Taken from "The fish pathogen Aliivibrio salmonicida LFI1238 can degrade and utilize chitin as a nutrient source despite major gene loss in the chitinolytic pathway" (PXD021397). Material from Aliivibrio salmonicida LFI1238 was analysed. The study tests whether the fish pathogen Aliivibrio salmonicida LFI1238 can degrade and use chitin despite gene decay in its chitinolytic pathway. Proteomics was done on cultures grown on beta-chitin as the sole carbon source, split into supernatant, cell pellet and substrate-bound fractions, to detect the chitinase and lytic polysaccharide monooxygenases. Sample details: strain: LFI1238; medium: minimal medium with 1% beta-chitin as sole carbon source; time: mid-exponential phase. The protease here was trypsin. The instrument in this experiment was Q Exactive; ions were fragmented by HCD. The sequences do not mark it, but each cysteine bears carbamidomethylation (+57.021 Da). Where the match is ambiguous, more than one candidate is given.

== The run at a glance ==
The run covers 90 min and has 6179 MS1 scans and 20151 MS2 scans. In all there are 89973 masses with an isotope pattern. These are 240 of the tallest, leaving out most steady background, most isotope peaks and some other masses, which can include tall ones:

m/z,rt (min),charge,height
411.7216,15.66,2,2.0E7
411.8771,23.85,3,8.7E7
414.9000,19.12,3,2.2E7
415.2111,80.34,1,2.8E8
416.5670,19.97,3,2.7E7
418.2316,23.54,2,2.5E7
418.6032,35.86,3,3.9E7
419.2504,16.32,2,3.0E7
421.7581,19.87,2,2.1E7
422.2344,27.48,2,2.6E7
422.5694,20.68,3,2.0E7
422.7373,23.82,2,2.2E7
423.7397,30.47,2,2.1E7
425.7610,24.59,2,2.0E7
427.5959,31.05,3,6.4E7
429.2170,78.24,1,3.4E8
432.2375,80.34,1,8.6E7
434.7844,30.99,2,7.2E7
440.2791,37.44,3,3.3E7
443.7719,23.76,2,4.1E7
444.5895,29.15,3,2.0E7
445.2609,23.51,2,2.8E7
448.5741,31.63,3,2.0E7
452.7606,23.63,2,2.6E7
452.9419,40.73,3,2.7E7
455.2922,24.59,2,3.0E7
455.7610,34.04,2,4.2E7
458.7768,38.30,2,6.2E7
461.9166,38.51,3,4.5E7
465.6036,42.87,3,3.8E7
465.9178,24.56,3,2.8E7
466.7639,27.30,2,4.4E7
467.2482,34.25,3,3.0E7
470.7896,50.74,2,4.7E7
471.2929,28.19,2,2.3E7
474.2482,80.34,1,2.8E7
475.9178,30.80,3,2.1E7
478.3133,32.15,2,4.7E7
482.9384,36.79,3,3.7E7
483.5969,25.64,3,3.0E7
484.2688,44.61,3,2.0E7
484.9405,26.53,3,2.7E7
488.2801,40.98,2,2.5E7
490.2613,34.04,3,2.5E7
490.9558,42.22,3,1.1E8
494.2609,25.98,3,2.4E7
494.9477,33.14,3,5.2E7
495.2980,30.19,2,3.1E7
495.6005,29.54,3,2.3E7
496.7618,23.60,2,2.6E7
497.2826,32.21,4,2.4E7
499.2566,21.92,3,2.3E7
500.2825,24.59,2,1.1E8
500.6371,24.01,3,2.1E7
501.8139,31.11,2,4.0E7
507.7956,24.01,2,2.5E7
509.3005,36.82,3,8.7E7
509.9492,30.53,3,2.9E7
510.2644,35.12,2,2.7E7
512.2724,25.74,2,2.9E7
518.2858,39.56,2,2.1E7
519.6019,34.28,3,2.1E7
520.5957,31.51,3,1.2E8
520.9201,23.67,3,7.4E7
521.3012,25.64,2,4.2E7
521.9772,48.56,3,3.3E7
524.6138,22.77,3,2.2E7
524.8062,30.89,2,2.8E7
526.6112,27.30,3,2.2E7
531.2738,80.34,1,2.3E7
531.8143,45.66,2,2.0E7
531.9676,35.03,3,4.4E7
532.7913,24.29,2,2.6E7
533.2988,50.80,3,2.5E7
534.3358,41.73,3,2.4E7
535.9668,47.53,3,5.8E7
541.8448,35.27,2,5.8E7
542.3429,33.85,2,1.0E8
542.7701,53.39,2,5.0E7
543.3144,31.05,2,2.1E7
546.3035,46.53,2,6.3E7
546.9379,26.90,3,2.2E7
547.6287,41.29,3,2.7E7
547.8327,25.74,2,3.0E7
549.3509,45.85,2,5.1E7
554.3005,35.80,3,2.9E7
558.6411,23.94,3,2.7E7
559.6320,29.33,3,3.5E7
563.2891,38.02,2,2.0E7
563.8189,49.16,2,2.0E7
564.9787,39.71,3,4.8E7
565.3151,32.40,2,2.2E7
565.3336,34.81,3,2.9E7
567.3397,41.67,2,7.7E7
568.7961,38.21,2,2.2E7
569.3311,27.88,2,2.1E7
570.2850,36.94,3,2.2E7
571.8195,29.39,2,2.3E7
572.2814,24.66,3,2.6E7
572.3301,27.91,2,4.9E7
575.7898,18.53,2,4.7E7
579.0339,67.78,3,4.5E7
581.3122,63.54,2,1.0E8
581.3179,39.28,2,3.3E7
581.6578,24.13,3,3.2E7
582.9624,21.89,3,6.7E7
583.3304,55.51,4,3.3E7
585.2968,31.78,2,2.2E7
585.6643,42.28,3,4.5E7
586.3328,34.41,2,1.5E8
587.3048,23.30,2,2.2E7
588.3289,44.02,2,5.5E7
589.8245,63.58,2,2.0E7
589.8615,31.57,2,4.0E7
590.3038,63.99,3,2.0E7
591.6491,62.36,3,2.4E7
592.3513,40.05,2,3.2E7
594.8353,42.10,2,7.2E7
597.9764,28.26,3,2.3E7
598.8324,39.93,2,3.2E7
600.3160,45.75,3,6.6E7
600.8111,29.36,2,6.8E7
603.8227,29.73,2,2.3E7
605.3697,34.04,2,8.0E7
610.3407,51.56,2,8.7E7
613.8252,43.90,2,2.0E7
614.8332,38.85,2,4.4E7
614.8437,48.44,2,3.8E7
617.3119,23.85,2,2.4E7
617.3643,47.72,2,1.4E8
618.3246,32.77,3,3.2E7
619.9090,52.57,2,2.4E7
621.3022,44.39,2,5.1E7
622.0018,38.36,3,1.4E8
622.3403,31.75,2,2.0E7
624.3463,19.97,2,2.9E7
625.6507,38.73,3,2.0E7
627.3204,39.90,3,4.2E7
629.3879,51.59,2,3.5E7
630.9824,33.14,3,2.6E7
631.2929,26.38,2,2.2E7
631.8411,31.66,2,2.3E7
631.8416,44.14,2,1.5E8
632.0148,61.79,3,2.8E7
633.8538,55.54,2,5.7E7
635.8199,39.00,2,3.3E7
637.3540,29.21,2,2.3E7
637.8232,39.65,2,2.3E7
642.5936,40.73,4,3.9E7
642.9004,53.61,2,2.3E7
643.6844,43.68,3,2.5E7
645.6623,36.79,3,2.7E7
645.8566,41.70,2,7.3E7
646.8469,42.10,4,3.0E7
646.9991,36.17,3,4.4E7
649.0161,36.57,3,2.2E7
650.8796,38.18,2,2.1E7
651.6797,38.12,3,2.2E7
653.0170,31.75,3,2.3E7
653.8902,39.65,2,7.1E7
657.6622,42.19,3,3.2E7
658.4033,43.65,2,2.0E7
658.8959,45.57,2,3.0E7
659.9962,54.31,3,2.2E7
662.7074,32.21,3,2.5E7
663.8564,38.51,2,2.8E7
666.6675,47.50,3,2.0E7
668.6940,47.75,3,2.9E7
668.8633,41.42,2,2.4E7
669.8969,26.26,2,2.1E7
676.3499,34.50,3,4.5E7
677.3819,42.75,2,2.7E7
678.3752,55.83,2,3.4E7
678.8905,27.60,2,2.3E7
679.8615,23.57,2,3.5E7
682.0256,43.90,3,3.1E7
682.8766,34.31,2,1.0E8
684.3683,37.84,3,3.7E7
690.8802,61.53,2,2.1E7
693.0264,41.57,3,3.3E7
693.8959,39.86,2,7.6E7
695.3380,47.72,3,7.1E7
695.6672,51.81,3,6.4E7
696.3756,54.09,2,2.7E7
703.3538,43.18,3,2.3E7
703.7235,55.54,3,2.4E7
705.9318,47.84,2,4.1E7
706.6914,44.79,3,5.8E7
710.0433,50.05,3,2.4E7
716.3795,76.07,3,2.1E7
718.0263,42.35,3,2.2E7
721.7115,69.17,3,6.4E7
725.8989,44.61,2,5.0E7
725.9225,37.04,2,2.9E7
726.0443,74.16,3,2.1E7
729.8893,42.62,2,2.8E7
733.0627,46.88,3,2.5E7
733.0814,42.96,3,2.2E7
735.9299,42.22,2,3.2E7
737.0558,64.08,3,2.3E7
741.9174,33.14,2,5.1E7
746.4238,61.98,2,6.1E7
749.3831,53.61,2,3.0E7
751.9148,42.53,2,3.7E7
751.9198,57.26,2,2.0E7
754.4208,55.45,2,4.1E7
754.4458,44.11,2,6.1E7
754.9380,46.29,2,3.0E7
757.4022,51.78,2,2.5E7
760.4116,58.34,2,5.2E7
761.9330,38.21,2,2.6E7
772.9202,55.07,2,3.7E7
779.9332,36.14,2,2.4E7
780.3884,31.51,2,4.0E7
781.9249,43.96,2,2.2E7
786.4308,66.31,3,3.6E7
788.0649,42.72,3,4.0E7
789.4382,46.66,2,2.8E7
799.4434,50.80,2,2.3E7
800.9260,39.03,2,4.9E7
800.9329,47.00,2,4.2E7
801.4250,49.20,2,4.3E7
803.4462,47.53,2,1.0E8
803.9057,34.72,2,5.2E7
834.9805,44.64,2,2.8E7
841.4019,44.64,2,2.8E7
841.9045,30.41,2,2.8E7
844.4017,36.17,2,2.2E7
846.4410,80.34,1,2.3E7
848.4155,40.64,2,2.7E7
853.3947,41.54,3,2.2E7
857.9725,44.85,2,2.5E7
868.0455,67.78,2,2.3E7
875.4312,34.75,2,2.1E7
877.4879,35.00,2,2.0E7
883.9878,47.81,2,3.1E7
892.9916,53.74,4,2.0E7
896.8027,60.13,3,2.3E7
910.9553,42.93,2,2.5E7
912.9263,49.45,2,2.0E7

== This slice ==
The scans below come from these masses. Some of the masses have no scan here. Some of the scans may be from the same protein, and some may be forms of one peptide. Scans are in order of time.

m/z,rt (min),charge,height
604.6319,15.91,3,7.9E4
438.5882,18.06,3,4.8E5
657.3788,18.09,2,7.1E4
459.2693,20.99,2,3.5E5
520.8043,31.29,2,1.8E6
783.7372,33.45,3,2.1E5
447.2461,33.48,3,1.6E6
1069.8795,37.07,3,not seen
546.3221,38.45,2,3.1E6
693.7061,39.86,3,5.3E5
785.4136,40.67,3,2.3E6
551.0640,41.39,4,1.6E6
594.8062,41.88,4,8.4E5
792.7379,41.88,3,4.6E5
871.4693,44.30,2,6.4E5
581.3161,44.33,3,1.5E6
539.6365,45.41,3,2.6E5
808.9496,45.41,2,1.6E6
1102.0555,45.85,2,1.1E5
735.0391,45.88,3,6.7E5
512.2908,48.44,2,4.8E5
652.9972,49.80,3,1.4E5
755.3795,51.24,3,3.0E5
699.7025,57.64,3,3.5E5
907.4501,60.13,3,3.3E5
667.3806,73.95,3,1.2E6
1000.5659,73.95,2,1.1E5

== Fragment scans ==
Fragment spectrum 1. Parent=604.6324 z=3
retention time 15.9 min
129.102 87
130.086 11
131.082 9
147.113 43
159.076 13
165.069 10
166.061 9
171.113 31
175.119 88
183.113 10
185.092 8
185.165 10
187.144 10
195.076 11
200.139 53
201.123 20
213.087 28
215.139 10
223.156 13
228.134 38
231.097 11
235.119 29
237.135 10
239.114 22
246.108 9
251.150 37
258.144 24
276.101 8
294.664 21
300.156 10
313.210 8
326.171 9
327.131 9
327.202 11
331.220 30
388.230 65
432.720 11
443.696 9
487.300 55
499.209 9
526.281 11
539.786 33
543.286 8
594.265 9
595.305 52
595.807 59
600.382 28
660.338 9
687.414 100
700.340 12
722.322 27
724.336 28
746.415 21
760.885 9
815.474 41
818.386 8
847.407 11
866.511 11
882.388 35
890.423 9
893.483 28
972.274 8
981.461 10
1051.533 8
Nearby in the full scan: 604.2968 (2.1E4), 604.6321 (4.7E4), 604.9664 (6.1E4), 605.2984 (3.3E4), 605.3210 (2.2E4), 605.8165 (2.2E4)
Plausible peptides: {"VNHN[+0.9840]GAQM[+15.9949]QQSLVGGVR": "75%", "VN[+0.9840]HNGAQM[+15.9949]QQSLVGGVR": "15%"}
Too few site-determining ions to place the modification firmly.
From: Exported protein (VSAL_I0425, B6ELP7)
Annotation, assuming the first:
y7 687.41
y1 175.12
y4 388.23
y5 487.30
y8 815.47
y6 600.38
b7 722.32
int. LVGG 327.20
b9 2+ 499.21
b6 594.27

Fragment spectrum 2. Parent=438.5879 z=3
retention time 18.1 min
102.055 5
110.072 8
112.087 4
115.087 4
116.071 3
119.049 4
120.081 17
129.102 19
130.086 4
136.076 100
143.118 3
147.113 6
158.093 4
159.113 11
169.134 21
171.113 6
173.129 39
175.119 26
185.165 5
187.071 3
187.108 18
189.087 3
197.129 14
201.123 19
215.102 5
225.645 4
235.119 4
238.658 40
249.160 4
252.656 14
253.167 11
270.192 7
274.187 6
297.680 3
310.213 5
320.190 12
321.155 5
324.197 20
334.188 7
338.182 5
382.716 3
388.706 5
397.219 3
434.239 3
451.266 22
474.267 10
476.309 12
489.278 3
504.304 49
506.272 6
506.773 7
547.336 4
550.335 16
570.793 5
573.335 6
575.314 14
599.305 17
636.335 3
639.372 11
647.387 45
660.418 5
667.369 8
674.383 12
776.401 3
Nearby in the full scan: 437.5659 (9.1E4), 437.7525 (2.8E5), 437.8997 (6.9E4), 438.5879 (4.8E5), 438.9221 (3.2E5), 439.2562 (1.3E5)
Plausible peptides: {"LRPHYPVLYR": "99%"}
From: Glycine dehydrogenase (decarboxylating) (gcvP, B6ES35)
Annotation:
imm. Y 136.08
b4 504.30
y5 647.39
y1 175.12
y3 451.27
int. PV-CO 169.13
y5 2+ 324.20
y4 550.34
b4 2+ 252.66
int. PV 197.13
a4 476.31
a5 639.37
b2-NH3 253.17
imm. H 110.07
b5 667.37
b2 270.19
b5 2+ 334.19
y2-NH3 321.16
int. PVL 310.21
y2 338.18
imm. R-NH3 112.09
y1-NH3 158.09
int. PH 235.12
y3-NH3 434.24
b6 2+ 382.72
y6-NH3 2+ 397.22

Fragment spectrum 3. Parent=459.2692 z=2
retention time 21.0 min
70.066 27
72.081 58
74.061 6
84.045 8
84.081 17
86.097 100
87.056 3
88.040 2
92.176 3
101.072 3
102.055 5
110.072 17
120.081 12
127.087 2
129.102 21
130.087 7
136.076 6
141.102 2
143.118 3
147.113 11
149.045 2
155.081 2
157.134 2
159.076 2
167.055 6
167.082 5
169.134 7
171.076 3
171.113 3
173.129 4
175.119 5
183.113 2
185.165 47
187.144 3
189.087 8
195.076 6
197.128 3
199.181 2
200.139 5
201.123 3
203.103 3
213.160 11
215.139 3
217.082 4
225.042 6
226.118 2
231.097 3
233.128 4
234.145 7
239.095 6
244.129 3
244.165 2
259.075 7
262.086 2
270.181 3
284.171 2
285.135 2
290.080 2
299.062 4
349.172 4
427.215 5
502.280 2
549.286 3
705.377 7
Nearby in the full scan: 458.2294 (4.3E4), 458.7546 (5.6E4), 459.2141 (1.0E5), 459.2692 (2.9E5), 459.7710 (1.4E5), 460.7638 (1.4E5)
Plausible peptides: {"VIGVSIDSK": "99%"}
From: Glycine dehydrogenase (decarboxylating) (gcvP, B6ES35)
Annotation:
imm. L/I 86.10
imm. V 72.08
a2 185.17
y1-H2O 129.10
imm. K-NH3 84.08
y1 147.11
b2 213.16
y1-NH3 130.09
y2 234.15
y7 705.38
y3 349.17
int. SI-CO 173.13
int. IG 171.11
int. SI 201.12
int. GVS 244.13
int. IG-CO 143.12
y5 549.29
b3 270.18
int. SI-H2O 183.11
imm. D 88.04
int. GVS-H2O 226.12

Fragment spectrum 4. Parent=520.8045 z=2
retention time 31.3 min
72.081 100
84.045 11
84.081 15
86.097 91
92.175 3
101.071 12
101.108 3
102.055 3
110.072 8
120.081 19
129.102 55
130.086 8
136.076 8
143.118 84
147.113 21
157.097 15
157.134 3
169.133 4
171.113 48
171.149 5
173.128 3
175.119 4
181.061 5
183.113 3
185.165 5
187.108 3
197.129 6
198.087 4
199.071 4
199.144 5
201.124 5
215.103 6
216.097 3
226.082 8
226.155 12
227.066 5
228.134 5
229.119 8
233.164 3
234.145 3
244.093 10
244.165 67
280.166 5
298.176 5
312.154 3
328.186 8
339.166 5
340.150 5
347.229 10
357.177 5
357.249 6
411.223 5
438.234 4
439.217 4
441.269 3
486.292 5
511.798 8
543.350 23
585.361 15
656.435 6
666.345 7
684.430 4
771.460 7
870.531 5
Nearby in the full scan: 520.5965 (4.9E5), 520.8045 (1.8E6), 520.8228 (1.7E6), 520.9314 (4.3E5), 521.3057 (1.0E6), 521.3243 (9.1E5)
Plausible peptides: {"QDLVVEIPK": "99%"}
From: 2Fe-2S ferredoxin (fdx, B6EGY0)
Annotation:
imm. V 72.08
imm. L/I 86.10
y2 244.17
y1-H2O 129.10
y1 147.11
y5 585.36
imm. K-NH3 84.08
a1 101.07
y2-H2O 226.16
imm. E-H2O 84.05
b2 244.09
y1-NH3 130.09
int. DL 229.12
b2-H2O 226.08
int. DLV 328.19
p-H2O 2+ 511.80
b6-H2O 666.35
y3 357.25
int. DL-CO 201.12
b3-NH3 340.15
int. VV 199.14
b3 357.18
int. VV-CO 171.15
b2-NH3 227.07
b3-H2O 339.17
y4 486.29
b4-NH3 439.22
y6 684.43
b4-H2O 438.23
a2 216.10
imm. E 102.06
imm. K 101.11
int. LVVE 441.27
Likely interfering peptide: AVVDIPVTVK [z=2] - b2 171.11, y3 347.23, y5 543.35, y6 656.44, y7 771.46, y8 870.53

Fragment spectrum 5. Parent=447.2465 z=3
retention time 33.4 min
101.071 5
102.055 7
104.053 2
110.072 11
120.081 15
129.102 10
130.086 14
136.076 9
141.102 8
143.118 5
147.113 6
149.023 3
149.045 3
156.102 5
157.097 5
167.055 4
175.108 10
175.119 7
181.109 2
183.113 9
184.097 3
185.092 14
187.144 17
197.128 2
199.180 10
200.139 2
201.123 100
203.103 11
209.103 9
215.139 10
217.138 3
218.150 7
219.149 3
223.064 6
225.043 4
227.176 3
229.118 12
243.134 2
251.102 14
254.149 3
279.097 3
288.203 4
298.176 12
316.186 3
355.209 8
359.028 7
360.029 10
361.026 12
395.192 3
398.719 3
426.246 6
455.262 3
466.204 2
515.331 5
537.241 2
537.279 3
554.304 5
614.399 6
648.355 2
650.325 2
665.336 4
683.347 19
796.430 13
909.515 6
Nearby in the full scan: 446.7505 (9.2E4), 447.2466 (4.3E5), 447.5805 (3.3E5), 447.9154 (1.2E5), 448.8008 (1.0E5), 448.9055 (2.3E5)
Plausible peptides: {"DLTTLIEQAHAK": "99%"}
From: Glycine dehydrogenase (decarboxylating) (gcvP, B6ES35)
Annotation:
a2 201.12
y6 683.35
int. LT-CO 187.14
int. TT-H2O 185.09
y1-NH3 130.09
y7 796.43
int. LTT-H2O 298.18
b2 229.12
imm. H 110.07
int. TT 203.10
int. TT-CO 175.11
y1-H2O 129.10
int. LI-CO 199.18
int. LT 215.14
int. AH 209.10
y3 355.21
y2 218.15
imm. E 102.06
y1 147.11
y4 426.25
y8 909.52
y5 554.30
imm. Q 101.07
y6-H2O 665.34
int. LI 227.18
int. LTT 316.19
y7 2+ 398.72
y5-NH3 537.28
y8 2+ 455.26
int. IE 243.13
y2-H2O 200.14
int. LT-H2O 197.13
int. EQAH 466.20
int. AH-CO 181.11

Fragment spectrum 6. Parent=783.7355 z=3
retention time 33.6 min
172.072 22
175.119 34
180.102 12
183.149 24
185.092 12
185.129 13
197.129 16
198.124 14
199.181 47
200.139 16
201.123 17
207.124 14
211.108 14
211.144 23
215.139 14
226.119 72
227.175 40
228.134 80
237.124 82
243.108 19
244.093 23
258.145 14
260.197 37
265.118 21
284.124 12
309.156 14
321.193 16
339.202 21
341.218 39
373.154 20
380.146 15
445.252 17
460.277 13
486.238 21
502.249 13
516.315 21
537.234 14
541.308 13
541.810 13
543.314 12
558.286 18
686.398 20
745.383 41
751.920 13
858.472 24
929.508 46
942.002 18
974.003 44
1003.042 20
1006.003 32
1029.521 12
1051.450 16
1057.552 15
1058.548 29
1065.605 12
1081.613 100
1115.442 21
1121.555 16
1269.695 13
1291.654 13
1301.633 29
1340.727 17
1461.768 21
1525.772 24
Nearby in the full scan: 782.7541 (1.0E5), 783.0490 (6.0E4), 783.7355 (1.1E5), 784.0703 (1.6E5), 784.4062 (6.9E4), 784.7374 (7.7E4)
Plausible peptides: {"LPQPM[+15.9949]QLPHGLSENAM[+15.9949]LAELK": "90%"}
From: Glycine dehydrogenase (decarboxylating) (gcvP, B6ES35)
Annotation:
y18-CH4SO 2+ 974.00
y2 260.20
y18 2+ 1006.00
b9 1058.55
a2 183.15
y14 1525.77
b2 211.14
y14-CH4SO 1461.77
b3 339.20
b10 2+ 558.29
y10 1121.56
b3-H2O 321.19
y10-CH4SO 1057.55
y12 1291.65
y4 460.28
Likely interfering peptide: TYDQEAINDLVER [z=2] - y1 175.12, b2 265.12, b3 380.15, y4 516.32, y6 745.38, y7 858.47, y8 929.51, y11 1301.63

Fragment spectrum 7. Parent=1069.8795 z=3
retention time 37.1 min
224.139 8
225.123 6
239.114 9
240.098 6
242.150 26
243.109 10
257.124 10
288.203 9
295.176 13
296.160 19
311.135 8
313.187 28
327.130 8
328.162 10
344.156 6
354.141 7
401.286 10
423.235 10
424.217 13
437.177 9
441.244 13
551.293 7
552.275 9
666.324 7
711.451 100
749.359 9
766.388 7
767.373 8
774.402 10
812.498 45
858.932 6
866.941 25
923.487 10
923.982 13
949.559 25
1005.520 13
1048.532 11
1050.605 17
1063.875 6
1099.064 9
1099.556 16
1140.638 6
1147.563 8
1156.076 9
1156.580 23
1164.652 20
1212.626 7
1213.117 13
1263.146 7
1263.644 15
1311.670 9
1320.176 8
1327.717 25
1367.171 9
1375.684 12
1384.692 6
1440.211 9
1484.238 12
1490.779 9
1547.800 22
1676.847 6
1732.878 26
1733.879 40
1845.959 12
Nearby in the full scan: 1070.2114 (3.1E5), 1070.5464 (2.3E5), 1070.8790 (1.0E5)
Plausible peptides: {"QIAQQNTLNTSYIGQGYYNTHTPNVILR": "99%"}
From: Glycine dehydrogenase (decarboxylating) (gcvP, B6ES35)
Annotation:
y6 711.45
y7 812.50
y15 13C 1733.88
b3 313.19
y15 1732.88
b2 242.15
y8 949.56
y15 2+ 866.94
y11 1327.72
y20 2+ 13C 1156.58
y13 1547.80
y10 1164.65
b3-NH3 296.16
y9 1050.61
y19 2+ 13C 1099.56
y22 2+ 13C 1263.64
b4-NH3 424.22
y16 2+ 13C 923.98
b3-H2O 295.18
b4 441.24
y24-NH3 2+ 1375.68
y16 1845.96
y18 2+ 1048.53
b4-H2O 423.24
int. QQ 257.12
int. QN 243.11
y3 401.29
y16 2+ 923.49
int. AQQ 328.16
y13 2+ 774.40
y20 2+ 1156.08
int. TH 239.11
y2 288.20
y12 1490.78
y19 2+ 1099.06
b5-NH3 552.28
y20-NH3 2+ 1147.56
b7-NH3 767.37
y23 2+ 1320.18
b2-H2O 224.14
y21 2+ 1212.63
b5-H2O 551.29
y22 2+ 1263.15
b7-H2O 766.39
b6-NH3 666.32
p-H2O 3+ 1063.88
int. QNT 344.16
b2-NH3 225.12

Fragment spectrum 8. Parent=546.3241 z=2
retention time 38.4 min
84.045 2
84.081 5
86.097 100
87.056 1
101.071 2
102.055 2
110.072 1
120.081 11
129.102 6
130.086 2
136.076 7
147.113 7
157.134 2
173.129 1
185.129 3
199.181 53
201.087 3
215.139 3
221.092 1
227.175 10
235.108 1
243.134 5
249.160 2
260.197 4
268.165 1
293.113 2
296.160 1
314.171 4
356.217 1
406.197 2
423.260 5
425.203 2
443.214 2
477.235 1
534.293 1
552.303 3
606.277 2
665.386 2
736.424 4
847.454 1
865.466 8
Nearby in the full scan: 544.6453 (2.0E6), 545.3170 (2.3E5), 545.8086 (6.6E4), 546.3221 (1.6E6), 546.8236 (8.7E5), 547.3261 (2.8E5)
Plausible peptides: {"LIEAIEYLK": "99%"}
From: Aspartate ammonia-lyase (aspA, B6EN72)
Annotation:
imm. L/I 86.10
a2 199.18
b2 227.18
y7 865.47
y1 147.11
imm. Y 136.08
y1-H2O 129.10
int. IE 243.13
y3 423.26
imm. K-NH3 84.08
int. IEA 314.17
y2 260.20
y6 736.42
y4 552.30
int. AI 185.13
int. EA 201.09
int. IE-CO 215.14
int. AI-CO 157.13
y1-NH3 130.09
int. EAIE 443.21
imm. E-H2O 84.05
imm. E 102.06
y5 665.39
int. IEY 406.20
int. EY 293.11
int. IEA-H2O 296.16
y7-H2O 847.45
b3 356.22
int. AIEY 477.24
y4-H2O 534.29

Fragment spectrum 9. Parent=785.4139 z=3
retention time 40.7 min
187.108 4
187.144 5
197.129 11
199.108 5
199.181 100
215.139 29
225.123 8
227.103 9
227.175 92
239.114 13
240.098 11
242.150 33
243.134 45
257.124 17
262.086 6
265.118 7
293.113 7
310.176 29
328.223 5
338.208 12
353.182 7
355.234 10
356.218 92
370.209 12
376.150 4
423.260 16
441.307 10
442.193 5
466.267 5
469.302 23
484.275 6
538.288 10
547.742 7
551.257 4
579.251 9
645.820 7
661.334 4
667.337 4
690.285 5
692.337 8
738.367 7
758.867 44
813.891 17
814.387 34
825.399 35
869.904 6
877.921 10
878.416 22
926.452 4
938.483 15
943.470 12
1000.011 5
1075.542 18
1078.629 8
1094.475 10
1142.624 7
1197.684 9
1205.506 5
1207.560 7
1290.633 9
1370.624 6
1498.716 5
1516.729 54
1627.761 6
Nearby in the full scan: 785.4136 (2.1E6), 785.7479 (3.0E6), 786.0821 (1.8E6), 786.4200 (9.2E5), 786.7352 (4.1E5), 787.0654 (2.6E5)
Plausible peptides: {"ILEILQQPESQHISAEDLYK": "99%"}
From: Ferric uptake regulation protein (fur, B6EHL8)
Annotation:
a2 199.18
b2 227.18
b3 356.22
y13 1516.73
int. LE 243.13
y13 2+ 758.87
y7 825.40
y14-NH3 2+ 814.39
int. LQ 242.15
y2 310.18
int. LE-CO 215.14
b4 469.30
y15-NH3 2+ 878.42
y9 1075.54
int. QQ 257.12
y14-H2O 2+ 813.89
y3 423.26
y8 938.48
b3-H2O 338.21
int. LQQ 370.21
y16 2+ 943.47
int. ILQ 355.23
y4 538.29
y15-H2O 2+ 877.92
a4 441.31
y11 1290.63
int. PE 227.10
int. PESQH 579.25
int. LE-H2O 225.12
int. PESQHI 692.34
y11 2+ 645.82
y6 738.37
y14-NH3 1627.76
int. EILQ 484.28
a3 328.22
int. PE-CO 199.11
y17 2+ 1000.01
int. QPES 442.19
y13-H2O 1498.72

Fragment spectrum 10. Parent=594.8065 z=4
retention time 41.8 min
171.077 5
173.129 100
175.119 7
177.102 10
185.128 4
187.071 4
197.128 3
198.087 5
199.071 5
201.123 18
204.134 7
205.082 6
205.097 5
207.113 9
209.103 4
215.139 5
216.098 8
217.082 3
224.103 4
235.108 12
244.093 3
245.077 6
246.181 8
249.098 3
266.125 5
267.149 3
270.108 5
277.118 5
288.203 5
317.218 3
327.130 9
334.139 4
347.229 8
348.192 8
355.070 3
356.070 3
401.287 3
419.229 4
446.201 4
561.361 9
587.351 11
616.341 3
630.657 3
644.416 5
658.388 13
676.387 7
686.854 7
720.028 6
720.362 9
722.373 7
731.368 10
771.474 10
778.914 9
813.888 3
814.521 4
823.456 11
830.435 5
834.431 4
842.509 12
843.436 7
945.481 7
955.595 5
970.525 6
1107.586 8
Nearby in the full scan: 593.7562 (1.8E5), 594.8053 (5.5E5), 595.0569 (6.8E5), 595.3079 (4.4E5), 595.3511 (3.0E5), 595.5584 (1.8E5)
Plausible peptides: {"SLQSAGFELAHQHFFDTLTVK": "99%"}
From: Glycine dehydrogenase (decarboxylating) (gcvP, B6ES35)
Annotation:
a2 173.13
b2 201.12
y7 823.46
int. GF-CO 177.10
y5 561.36
y13 2+ 778.91
y3 347.23
int. QS 216.10
y9 1107.59
y2 246.18
y6 676.39
y11 2+ 686.85
y14 2+ 843.44
y16 2+ 945.48
y12 2+ 722.37
y8 970.53
int. GF 205.10
int. QS-H2O 198.09
int. FE 277.12
int. HQ 266.13
int. DT-H2O 199.07
int. TL 215.14
y14-H2O 2+ 834.43
int. AH 209.10
int. GFE 334.14
int. LA 185.13
y16 3+ 630.66
int. TL-H2O 197.13
int. DT 217.08
Likely interfering peptide: AYLALAGEIIR [z=2] - y1 175.12, b2 235.11, y2 288.20, b3 348.19, y3 401.29, b4 419.23, y5 587.35, y6 658.39, y7 771.47, y8 842.51, y9 955.60

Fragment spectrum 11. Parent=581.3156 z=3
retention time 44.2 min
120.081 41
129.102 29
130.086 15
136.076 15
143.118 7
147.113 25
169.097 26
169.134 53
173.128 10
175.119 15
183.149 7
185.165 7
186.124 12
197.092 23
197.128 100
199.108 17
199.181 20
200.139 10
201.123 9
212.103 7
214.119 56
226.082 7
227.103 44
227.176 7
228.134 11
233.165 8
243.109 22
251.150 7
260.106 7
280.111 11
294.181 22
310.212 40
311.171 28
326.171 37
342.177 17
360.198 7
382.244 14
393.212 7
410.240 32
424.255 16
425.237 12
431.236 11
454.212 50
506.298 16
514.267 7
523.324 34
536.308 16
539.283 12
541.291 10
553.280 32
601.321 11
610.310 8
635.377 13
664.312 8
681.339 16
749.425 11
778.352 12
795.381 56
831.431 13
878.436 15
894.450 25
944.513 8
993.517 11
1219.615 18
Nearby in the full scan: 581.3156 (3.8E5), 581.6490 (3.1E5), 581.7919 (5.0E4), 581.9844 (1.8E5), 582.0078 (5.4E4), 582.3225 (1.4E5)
Plausible peptides: {"VNPVIPEVVNQVCFK": "99%"}
From: Aspartate ammonia-lyase (aspA, B6EN72)
Annotation:
int. PV 197.13
y6 795.38
b2 214.12
int. PV-CO 169.13
y3 454.21
int. PE 227.10
imm. F 120.08
int. PVI 310.21
int. PEV 326.17
b5 523.32
y4 553.28
b4 410.24
y1-H2O 129.10
b3 311.17
y1 147.11
y7 894.45
b2-NH3 197.09
y2 294.18
int. NQ 243.11
y10 1219.62
int. VNQ 342.18
int. PE-CO 199.11
b5-NH3 506.30
int. NPVI 424.26
y5 681.34
int. PVIPE 536.31
y1-NH3 130.09
a4 382.24
int. PVIPEV 635.38
y6-NH3 778.35
int. PEVVN 539.28
a2 186.12
int. PEVV 425.24
int. QV 228.13
y8 993.52
b7 749.43
int. QV-CO 200.14
y5-NH3 664.31
y10 2+ 610.31
b4-NH3 393.21
int. VC 260.11
int. NP 212.10

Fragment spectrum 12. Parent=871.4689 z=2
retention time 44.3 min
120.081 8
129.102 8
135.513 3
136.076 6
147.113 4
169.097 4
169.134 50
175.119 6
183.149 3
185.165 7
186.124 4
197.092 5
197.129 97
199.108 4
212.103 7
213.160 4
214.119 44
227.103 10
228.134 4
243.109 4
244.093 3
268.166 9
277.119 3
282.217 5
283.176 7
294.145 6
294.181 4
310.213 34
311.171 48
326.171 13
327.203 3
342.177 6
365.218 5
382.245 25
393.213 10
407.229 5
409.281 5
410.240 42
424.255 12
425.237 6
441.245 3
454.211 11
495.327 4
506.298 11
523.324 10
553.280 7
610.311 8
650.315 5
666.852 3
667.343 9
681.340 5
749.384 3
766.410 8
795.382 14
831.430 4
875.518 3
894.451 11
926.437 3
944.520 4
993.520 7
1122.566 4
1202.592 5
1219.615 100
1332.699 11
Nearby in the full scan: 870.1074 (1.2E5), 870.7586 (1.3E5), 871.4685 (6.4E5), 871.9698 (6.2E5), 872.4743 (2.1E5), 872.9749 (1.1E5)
Same neutral mass as scan 11, at another charge and at about the same time. The peaks in common include that scan's y3, y4, y5, y6, y7, y8, y10 and y10 2+.
Plausible peptides: {"VNPVIPEVVNQVCFK": "99%"}
From: Aspartate ammonia-lyase (aspA, B6EN72)
Annotation:
y10 1219.62
int. PV 197.13
int. PV-CO 169.13
b3 311.17
b2 214.12
b4 410.24
int. PVI 310.21
a4 382.25
y6 795.38
int. PEV 326.17
int. NPVI 424.26
y3 454.21
y11 1332.70
y7 894.45
b5-NH3 506.30
int. PE 227.10
b4-NH3 393.21
b5 523.32
int. PEVVNQ 667.34
y10 2+ 610.31
imm. F 120.08
y1-H2O 129.10
y4 553.28
a3 283.18
int. NP 212.10
int. VI-CO 185.17
y8 993.52
int. PEVV 425.24
int. VNQ 342.18
b3-NH3 294.15
y5 681.34
b2-NH3 197.09
y10-NH3 1202.59
int. QV 228.13
int. VI 213.16
a5 495.33
y2 294.18
int. NQ 243.11
a2 186.12
int. PE-CO 199.11
y9 1122.57
y1 147.11
y11 2+ 666.85
int. VVNQ 441.25

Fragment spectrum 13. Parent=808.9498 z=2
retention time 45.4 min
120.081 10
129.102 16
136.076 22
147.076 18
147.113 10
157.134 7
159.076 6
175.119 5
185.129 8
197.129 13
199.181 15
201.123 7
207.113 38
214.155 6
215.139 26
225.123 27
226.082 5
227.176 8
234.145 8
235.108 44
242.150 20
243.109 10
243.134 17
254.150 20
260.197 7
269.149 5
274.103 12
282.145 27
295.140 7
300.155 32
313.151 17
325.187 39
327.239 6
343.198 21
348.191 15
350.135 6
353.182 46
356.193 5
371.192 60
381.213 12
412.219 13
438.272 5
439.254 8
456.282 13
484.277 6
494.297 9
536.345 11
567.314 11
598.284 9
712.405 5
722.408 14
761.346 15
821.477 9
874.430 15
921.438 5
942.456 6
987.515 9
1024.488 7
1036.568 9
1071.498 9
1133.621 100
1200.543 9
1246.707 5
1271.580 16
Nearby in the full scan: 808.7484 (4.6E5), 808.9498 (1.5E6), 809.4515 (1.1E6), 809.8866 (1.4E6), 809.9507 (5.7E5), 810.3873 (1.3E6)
Plausible peptides: {"ELGAIPSQVGEYIIK": "99%"}
From: Aspartate ammonia-lyase (aspA, B6EN72)
Annotation:
y10 1133.62
b4 371.19
b4-H2O 353.18
b3 300.16
b2-H2O 225.12
b3-H2O 282.15
a2 215.14
imm. Y 136.08
a4 343.20
int. LGA 242.15
int. PSQ 313.15
b2 243.13
y1-H2O 129.10
int. II-CO 199.18
y6 722.41
a5 456.28
int. PSQV 412.22
y10 2+ 567.31
y4 536.35
y1 147.11
y9 1036.57
int. PSQVGE 598.28
y7 821.48
int. II 227.18
int. AI 185.13
int. AI-CO 157.13
int. PSQ-H2O 295.14
y2 260.20
b5 484.28
int. GEY 350.14
y11 1246.71
Likely interfering peptide: AYIAEEDDFALFSK [z=2] - y2 234.15, b2 235.11, b3 348.19, y3 381.21, y4 494.30, y6 712.41, y8 942.46, y9 1071.50, y10 1200.54, y11 1271.58

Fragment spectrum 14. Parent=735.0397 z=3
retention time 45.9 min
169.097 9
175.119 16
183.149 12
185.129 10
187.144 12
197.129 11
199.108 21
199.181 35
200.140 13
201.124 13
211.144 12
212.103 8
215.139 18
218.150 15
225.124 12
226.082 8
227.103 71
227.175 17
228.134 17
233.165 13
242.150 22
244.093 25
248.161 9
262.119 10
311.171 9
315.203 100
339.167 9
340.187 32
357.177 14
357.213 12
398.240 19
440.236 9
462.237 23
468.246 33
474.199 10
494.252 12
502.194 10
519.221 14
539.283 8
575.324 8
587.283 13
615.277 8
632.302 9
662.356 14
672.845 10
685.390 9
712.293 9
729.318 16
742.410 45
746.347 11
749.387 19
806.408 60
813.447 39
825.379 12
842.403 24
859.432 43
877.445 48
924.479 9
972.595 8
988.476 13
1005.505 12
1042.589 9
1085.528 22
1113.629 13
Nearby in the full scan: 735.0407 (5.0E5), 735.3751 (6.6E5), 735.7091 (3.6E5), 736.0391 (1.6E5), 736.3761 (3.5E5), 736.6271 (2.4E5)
Plausible peptides: {"AGFNELNLPELQAGSSIM[+15.9949]PAK": "99%"}
From: Aspartate ammonia-lyase (aspA, B6EN72)
Annotation:
y3 315.20
int. PE 227.10
y8 806.41
y9 877.45
y8-CH4SO 742.41
b8 859.43
y9-CH4SO 813.45
int. PELQ 468.25
int. LPE 340.19
int. NE 244.09
b8-NH3 842.40
y4 462.24
b10 1085.53
int. LQ 242.15
int. PE-CO 199.11
y7 749.39
y4-CH4SO 398.24
int. LN 228.13
b7-NH3 729.32
y2 218.15
y6 662.36
int. NEL 357.18
b5 519.22
y2-H2O 200.14
y2-NH3 201.12
y10-NH3 988.48
int. LP-CO 183.15
y10-H2O 2+ 494.25
int. LP 211.14
y10 1005.51
b7 746.35
y13 2+ 672.85
b5-NH3 502.19
int. FN 262.12
y7-CH4SO 685.39
int. PA 169.10
int. NEL-H2O 339.17
b6 632.30
y5 575.32
b6-NH3 615.28
int. PELQA 539.28
int. NE-H2O 226.08

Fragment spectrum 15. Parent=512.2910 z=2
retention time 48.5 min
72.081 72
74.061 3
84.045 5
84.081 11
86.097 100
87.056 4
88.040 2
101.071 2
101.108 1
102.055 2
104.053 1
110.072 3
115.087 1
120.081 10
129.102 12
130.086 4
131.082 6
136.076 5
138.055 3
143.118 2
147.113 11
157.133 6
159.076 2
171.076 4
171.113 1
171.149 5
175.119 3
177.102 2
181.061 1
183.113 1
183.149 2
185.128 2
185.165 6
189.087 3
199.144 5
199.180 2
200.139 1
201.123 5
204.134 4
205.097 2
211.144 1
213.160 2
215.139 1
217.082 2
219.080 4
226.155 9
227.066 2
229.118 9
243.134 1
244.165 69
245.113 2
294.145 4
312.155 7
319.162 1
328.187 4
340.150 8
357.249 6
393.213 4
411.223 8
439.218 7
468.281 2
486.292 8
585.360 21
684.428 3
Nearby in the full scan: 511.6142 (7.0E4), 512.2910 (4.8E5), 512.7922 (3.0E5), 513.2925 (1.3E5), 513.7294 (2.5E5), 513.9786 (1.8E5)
Relative to scan 4, the neutral mass is about 17.03 Da lighter. The peaks in common include scan 4's y1, y2, y3, y4, y5 and y6. Shifted by that mass: that scan's b2 to 227.07, b3 to 340.15.
Plausible peptides: {"[-17.0265]-QDLVVEIPK": "99%"}
From: 2Fe-2S ferredoxin (fdx, B6EGY0)
Annotation:
imm. L/I 86.10
imm. V 72.08
y2 244.17
y5 585.36
y1-H2O 129.10
y1 147.11
imm. K-NH3 84.08
y2-H2O 226.16
int. DL 229.12
y4 486.29
b3 340.15
a4 411.22
b4 439.22
a3 312.16
y3 357.25
int. LV-CO 185.17
int. DL-CO 201.12
a1 84.05
int. VV-CO 171.15
int. VV 199.14
y1-NH3 130.09
int. DLV 328.19
y6 684.43
imm. E 102.06
imm. D 88.04
y4-H2O 468.28
int. LV 213.16
int. IP-CO 183.15
b2 227.07
imm. Q 101.07
int. IP 211.14
int. EI-CO 215.14
imm. K 101.11
int. EI 243.13

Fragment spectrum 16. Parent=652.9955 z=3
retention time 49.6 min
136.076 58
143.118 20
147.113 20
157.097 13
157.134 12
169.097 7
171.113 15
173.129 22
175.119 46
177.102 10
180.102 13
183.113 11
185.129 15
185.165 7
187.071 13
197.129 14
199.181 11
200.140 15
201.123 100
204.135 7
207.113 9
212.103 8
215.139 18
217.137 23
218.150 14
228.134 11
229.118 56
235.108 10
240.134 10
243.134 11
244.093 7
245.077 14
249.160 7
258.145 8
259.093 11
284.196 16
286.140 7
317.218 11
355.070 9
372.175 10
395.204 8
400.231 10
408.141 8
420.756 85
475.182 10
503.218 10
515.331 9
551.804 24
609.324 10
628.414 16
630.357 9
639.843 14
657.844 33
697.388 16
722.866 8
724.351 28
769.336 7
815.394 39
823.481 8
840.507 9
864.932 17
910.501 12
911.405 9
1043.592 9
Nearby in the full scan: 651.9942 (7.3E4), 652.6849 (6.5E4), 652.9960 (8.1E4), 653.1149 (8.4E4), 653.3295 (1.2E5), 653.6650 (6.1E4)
Plausible peptides: {"DLVGEEPDFDPLRGLER": "99%"}
From: Membrane protein (VSAL_II1040, B6ESU6)
Annotation:
a2 201.12
y7 2+ 420.76
b2 229.12
y1 175.12
y14 2+ 815.39
y11 2+ 657.84
y9 2+ 551.80
y15 2+ 864.93
y10 2+ 609.32
int. PDFD 475.18
y7 840.51
y7-NH3 823.48
int. VGE 286.14

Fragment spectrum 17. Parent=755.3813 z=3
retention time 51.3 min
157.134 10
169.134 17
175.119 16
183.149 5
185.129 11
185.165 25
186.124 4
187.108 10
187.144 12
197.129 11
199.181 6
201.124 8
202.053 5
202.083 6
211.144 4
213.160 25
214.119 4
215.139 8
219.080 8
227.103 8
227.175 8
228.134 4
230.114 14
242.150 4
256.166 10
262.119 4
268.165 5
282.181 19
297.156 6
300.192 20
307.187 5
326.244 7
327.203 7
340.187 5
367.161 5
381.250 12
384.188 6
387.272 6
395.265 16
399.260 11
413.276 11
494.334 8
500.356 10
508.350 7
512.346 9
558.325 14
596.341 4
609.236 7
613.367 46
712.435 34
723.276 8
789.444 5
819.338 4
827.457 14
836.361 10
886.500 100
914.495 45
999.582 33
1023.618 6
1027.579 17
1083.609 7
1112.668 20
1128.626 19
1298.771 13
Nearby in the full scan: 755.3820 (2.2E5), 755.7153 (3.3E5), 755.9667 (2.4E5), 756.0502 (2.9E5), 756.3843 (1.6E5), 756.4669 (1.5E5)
Plausible peptides: {"AM[+15.9949]ENFNISNVTISDVPELVR": "99%"}
From: Aspartate ammonia-lyase (aspA, B6EN72)
Annotation:
y5 613.37
y8 914.50
y6 712.44
y10 1128.63
y9 1027.58
y1 175.12
y7 827.46
b7 836.36
b6 723.28
b2 219.08
b5 609.24
y3 387.27
int. PEL 340.19
y5 2+ 307.19
y5-NH3 596.34
b7-NH3 819.34

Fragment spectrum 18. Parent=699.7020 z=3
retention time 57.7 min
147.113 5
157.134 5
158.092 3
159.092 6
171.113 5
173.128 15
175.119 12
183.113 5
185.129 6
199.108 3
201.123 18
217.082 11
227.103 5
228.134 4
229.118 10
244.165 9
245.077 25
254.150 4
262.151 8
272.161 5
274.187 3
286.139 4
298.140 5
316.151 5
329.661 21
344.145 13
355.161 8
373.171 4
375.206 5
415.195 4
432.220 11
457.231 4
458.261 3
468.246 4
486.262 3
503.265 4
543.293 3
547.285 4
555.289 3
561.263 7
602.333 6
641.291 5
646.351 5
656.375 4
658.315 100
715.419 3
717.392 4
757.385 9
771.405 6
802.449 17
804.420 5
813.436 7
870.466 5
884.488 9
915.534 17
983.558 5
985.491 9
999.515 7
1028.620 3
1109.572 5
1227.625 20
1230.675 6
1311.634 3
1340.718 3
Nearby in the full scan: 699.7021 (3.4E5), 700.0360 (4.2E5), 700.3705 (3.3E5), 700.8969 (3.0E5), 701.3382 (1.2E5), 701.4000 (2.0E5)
Plausible peptides: {"DEVLKLDWIDLVPEQER": "99%"}
From: Exported protein (VSAL_I0425, B6ELP7)
Annotation:
y5 658.32
b2 245.08
y5 2+ 329.66
b10 1227.63
int. EV-CO 201.12
b3 344.15
y1 175.12
y3 432.22
a2 217.08
int. EV 229.12
y8 985.49
y6 757.39
int. PEQ 355.16
y4 561.26
b7 813.44
b8 999.52
imm. W 159.09
int. PE 227.10
y7 870.47
y5-NH3 641.29
a3 316.15
b4 457.23
y3-NH3 415.20
int. KLDW 543.29
b11 1340.72
int. PE-CO 199.11
y1-NH3 158.09

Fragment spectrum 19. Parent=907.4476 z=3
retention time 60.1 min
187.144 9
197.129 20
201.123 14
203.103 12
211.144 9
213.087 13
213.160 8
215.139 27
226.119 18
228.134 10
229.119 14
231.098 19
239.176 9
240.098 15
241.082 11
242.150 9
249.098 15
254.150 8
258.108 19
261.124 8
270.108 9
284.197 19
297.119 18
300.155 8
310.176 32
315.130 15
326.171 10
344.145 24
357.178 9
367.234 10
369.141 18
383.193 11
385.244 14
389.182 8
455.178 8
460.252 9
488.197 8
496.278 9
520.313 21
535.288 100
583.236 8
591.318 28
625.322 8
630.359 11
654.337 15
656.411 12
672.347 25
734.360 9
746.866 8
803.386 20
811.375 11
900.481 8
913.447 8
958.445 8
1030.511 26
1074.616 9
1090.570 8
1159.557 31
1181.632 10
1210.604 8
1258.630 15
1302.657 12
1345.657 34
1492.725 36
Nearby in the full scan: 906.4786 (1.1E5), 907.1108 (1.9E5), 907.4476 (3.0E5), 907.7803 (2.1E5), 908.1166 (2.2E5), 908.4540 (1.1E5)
Plausible peptides: {"GLLTEEQLDDIFSVENLMHPQYK as its M+1 isotope": "95%"}
From: Aspartate ammonia-lyase (aspA, B6EN72)
Annotation:
y4 535.29
y12 1492.73
y11 1345.66
y2 310.18
y9 1159.56
y8 1030.51
y5 672.35
int. LDD 344.15
y6 803.39
b3 284.20
y10 1258.63
b4 385.24
b4-H2O 367.23
int. QLD 357.18
b5-H2O 496.28
y12 2+ 746.87
int. TEEQ 488.20
b6-H2O 625.32
int. PQY 389.18

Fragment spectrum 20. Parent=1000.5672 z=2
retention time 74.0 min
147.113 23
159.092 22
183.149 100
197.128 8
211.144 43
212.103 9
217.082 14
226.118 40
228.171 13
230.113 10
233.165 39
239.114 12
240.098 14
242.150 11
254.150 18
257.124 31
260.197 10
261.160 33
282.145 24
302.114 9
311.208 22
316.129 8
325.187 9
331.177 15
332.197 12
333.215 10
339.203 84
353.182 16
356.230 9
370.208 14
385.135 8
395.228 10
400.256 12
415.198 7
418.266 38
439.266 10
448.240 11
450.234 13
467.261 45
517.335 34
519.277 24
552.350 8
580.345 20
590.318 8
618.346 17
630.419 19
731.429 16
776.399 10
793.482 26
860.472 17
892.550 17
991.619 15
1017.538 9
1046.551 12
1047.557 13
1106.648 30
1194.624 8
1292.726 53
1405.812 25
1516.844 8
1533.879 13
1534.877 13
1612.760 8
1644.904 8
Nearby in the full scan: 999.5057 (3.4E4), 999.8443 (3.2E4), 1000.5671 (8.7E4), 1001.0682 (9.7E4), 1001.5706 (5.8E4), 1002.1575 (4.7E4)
Plausible peptides: {"GAPIQQLWDVVYIVGTLK": "99%"}
From: Exported protein (VSAL_I0425, B6ELP7)
Annotation:
int. PI-CO 183.15
b4 339.20
y11 1292.73
b5 467.26
int. PI 211.14
b3 226.12
y4 418.27
y5 517.34
int. QQ 257.12
y10 1106.65
y7 793.48
y12 1405.81
y1 147.11
a4 311.21
imm. W 159.09
int. PIQQL 580.35
y6 630.42
y8 892.55
y9 991.62
int. IQQ 370.21
y13 13C 1534.88
y13 1533.88
b5-NH3 450.23
y4-H2O 400.26
int. IQ 242.15
y2 260.20
a5 439.27
int. WD 302.11
y13-NH3 1516.84
y14-NH3 1644.90
int. LWD 415.20

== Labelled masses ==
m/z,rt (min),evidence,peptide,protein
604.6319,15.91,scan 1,VNHN[+0.9840]GAQM[+15.9949]QQSLVGGVR (site uncertain),Exported protein (B6ELP7)
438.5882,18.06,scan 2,LRPHYPVLYR,gcvP
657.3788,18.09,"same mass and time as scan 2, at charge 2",LRPHYPVLYR,gcvP
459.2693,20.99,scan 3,VIGVSIDSK,gcvP
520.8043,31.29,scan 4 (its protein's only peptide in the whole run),QDLVVEIPK,fdx (rests on one peptide)
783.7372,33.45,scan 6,LPQPM[+15.9949]QLPHGLSENAM[+15.9949]LAELK,gcvP
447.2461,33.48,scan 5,DLTTLIEQAHAK,gcvP
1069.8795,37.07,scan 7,QIAQQNTLNTSYIGQGYYNTHTPNVILR,gcvP
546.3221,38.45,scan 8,LIEAIEYLK,aspA
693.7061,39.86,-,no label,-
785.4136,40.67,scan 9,ILEILQQPESQHISAEDLYK,fur
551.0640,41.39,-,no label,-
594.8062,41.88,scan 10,SLQSAGFELAHQHFFDTLTVK,gcvP
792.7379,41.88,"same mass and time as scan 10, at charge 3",SLQSAGFELAHQHFFDTLTVK,gcvP
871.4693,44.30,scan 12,VNPVIPEVVNQVCFK,aspA
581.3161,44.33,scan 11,VNPVIPEVVNQVCFK,aspA
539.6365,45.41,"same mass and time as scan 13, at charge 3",ELGAIPSQVGEYIIK,aspA
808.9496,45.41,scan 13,ELGAIPSQVGEYIIK,aspA
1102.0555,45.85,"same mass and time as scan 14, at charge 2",AGFNELNLPELQAGSSIM[+15.9949]PAK,aspA
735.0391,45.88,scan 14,AGFNELNLPELQAGSSIM[+15.9949]PAK,aspA
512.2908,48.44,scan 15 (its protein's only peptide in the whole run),[-17.0265]-QDLVVEIPK,fdx (rests on one peptide)
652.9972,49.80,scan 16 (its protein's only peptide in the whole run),DLVGEEPDFDPLRGLER,Membrane protein (B6ESU6) (rests on one peptide)
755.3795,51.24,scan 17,AM[+15.9949]ENFNISNVTISDVPELVR,aspA
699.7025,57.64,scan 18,DEVLKLDWIDLVPEQER,Exported protein (B6ELP7)
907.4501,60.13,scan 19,GLLTEEQLDDIFSVENLMHPQYK as its M+1 isotope,aspA
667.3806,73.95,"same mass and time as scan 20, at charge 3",GAPIQQLWDVVYIVGTLK,Exported protein (B6ELP7)
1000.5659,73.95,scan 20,GAPIQQLWDVVYIVGTLK,Exported protein (B6ELP7)

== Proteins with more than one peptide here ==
- Scans 1, 18 and 20: 3 peptides of Exported protein (VSAL_I0425, B6ELP7). These scans cover residues 20-36, 47-63 and 118-135 of its 161 residues.
- Scans 2, 3, 5, 6, 7 and 10: 6 peptides of Glycine dehydrogenase (decarboxylating) (gcvP, B6ES35). These scans cover residues 52-100, 226-237, 299-307, 372-392 and 790-799 of its 955 residues.
- Scans 8, 11, 12, 13, 14, 17 and 19: 6 peptides of Aspartate ammonia-lyase (aspA, B6EN72). These scans cover residues 39-58, 73-87, 172-180, 316-351 and 455-477 of its 482 residues.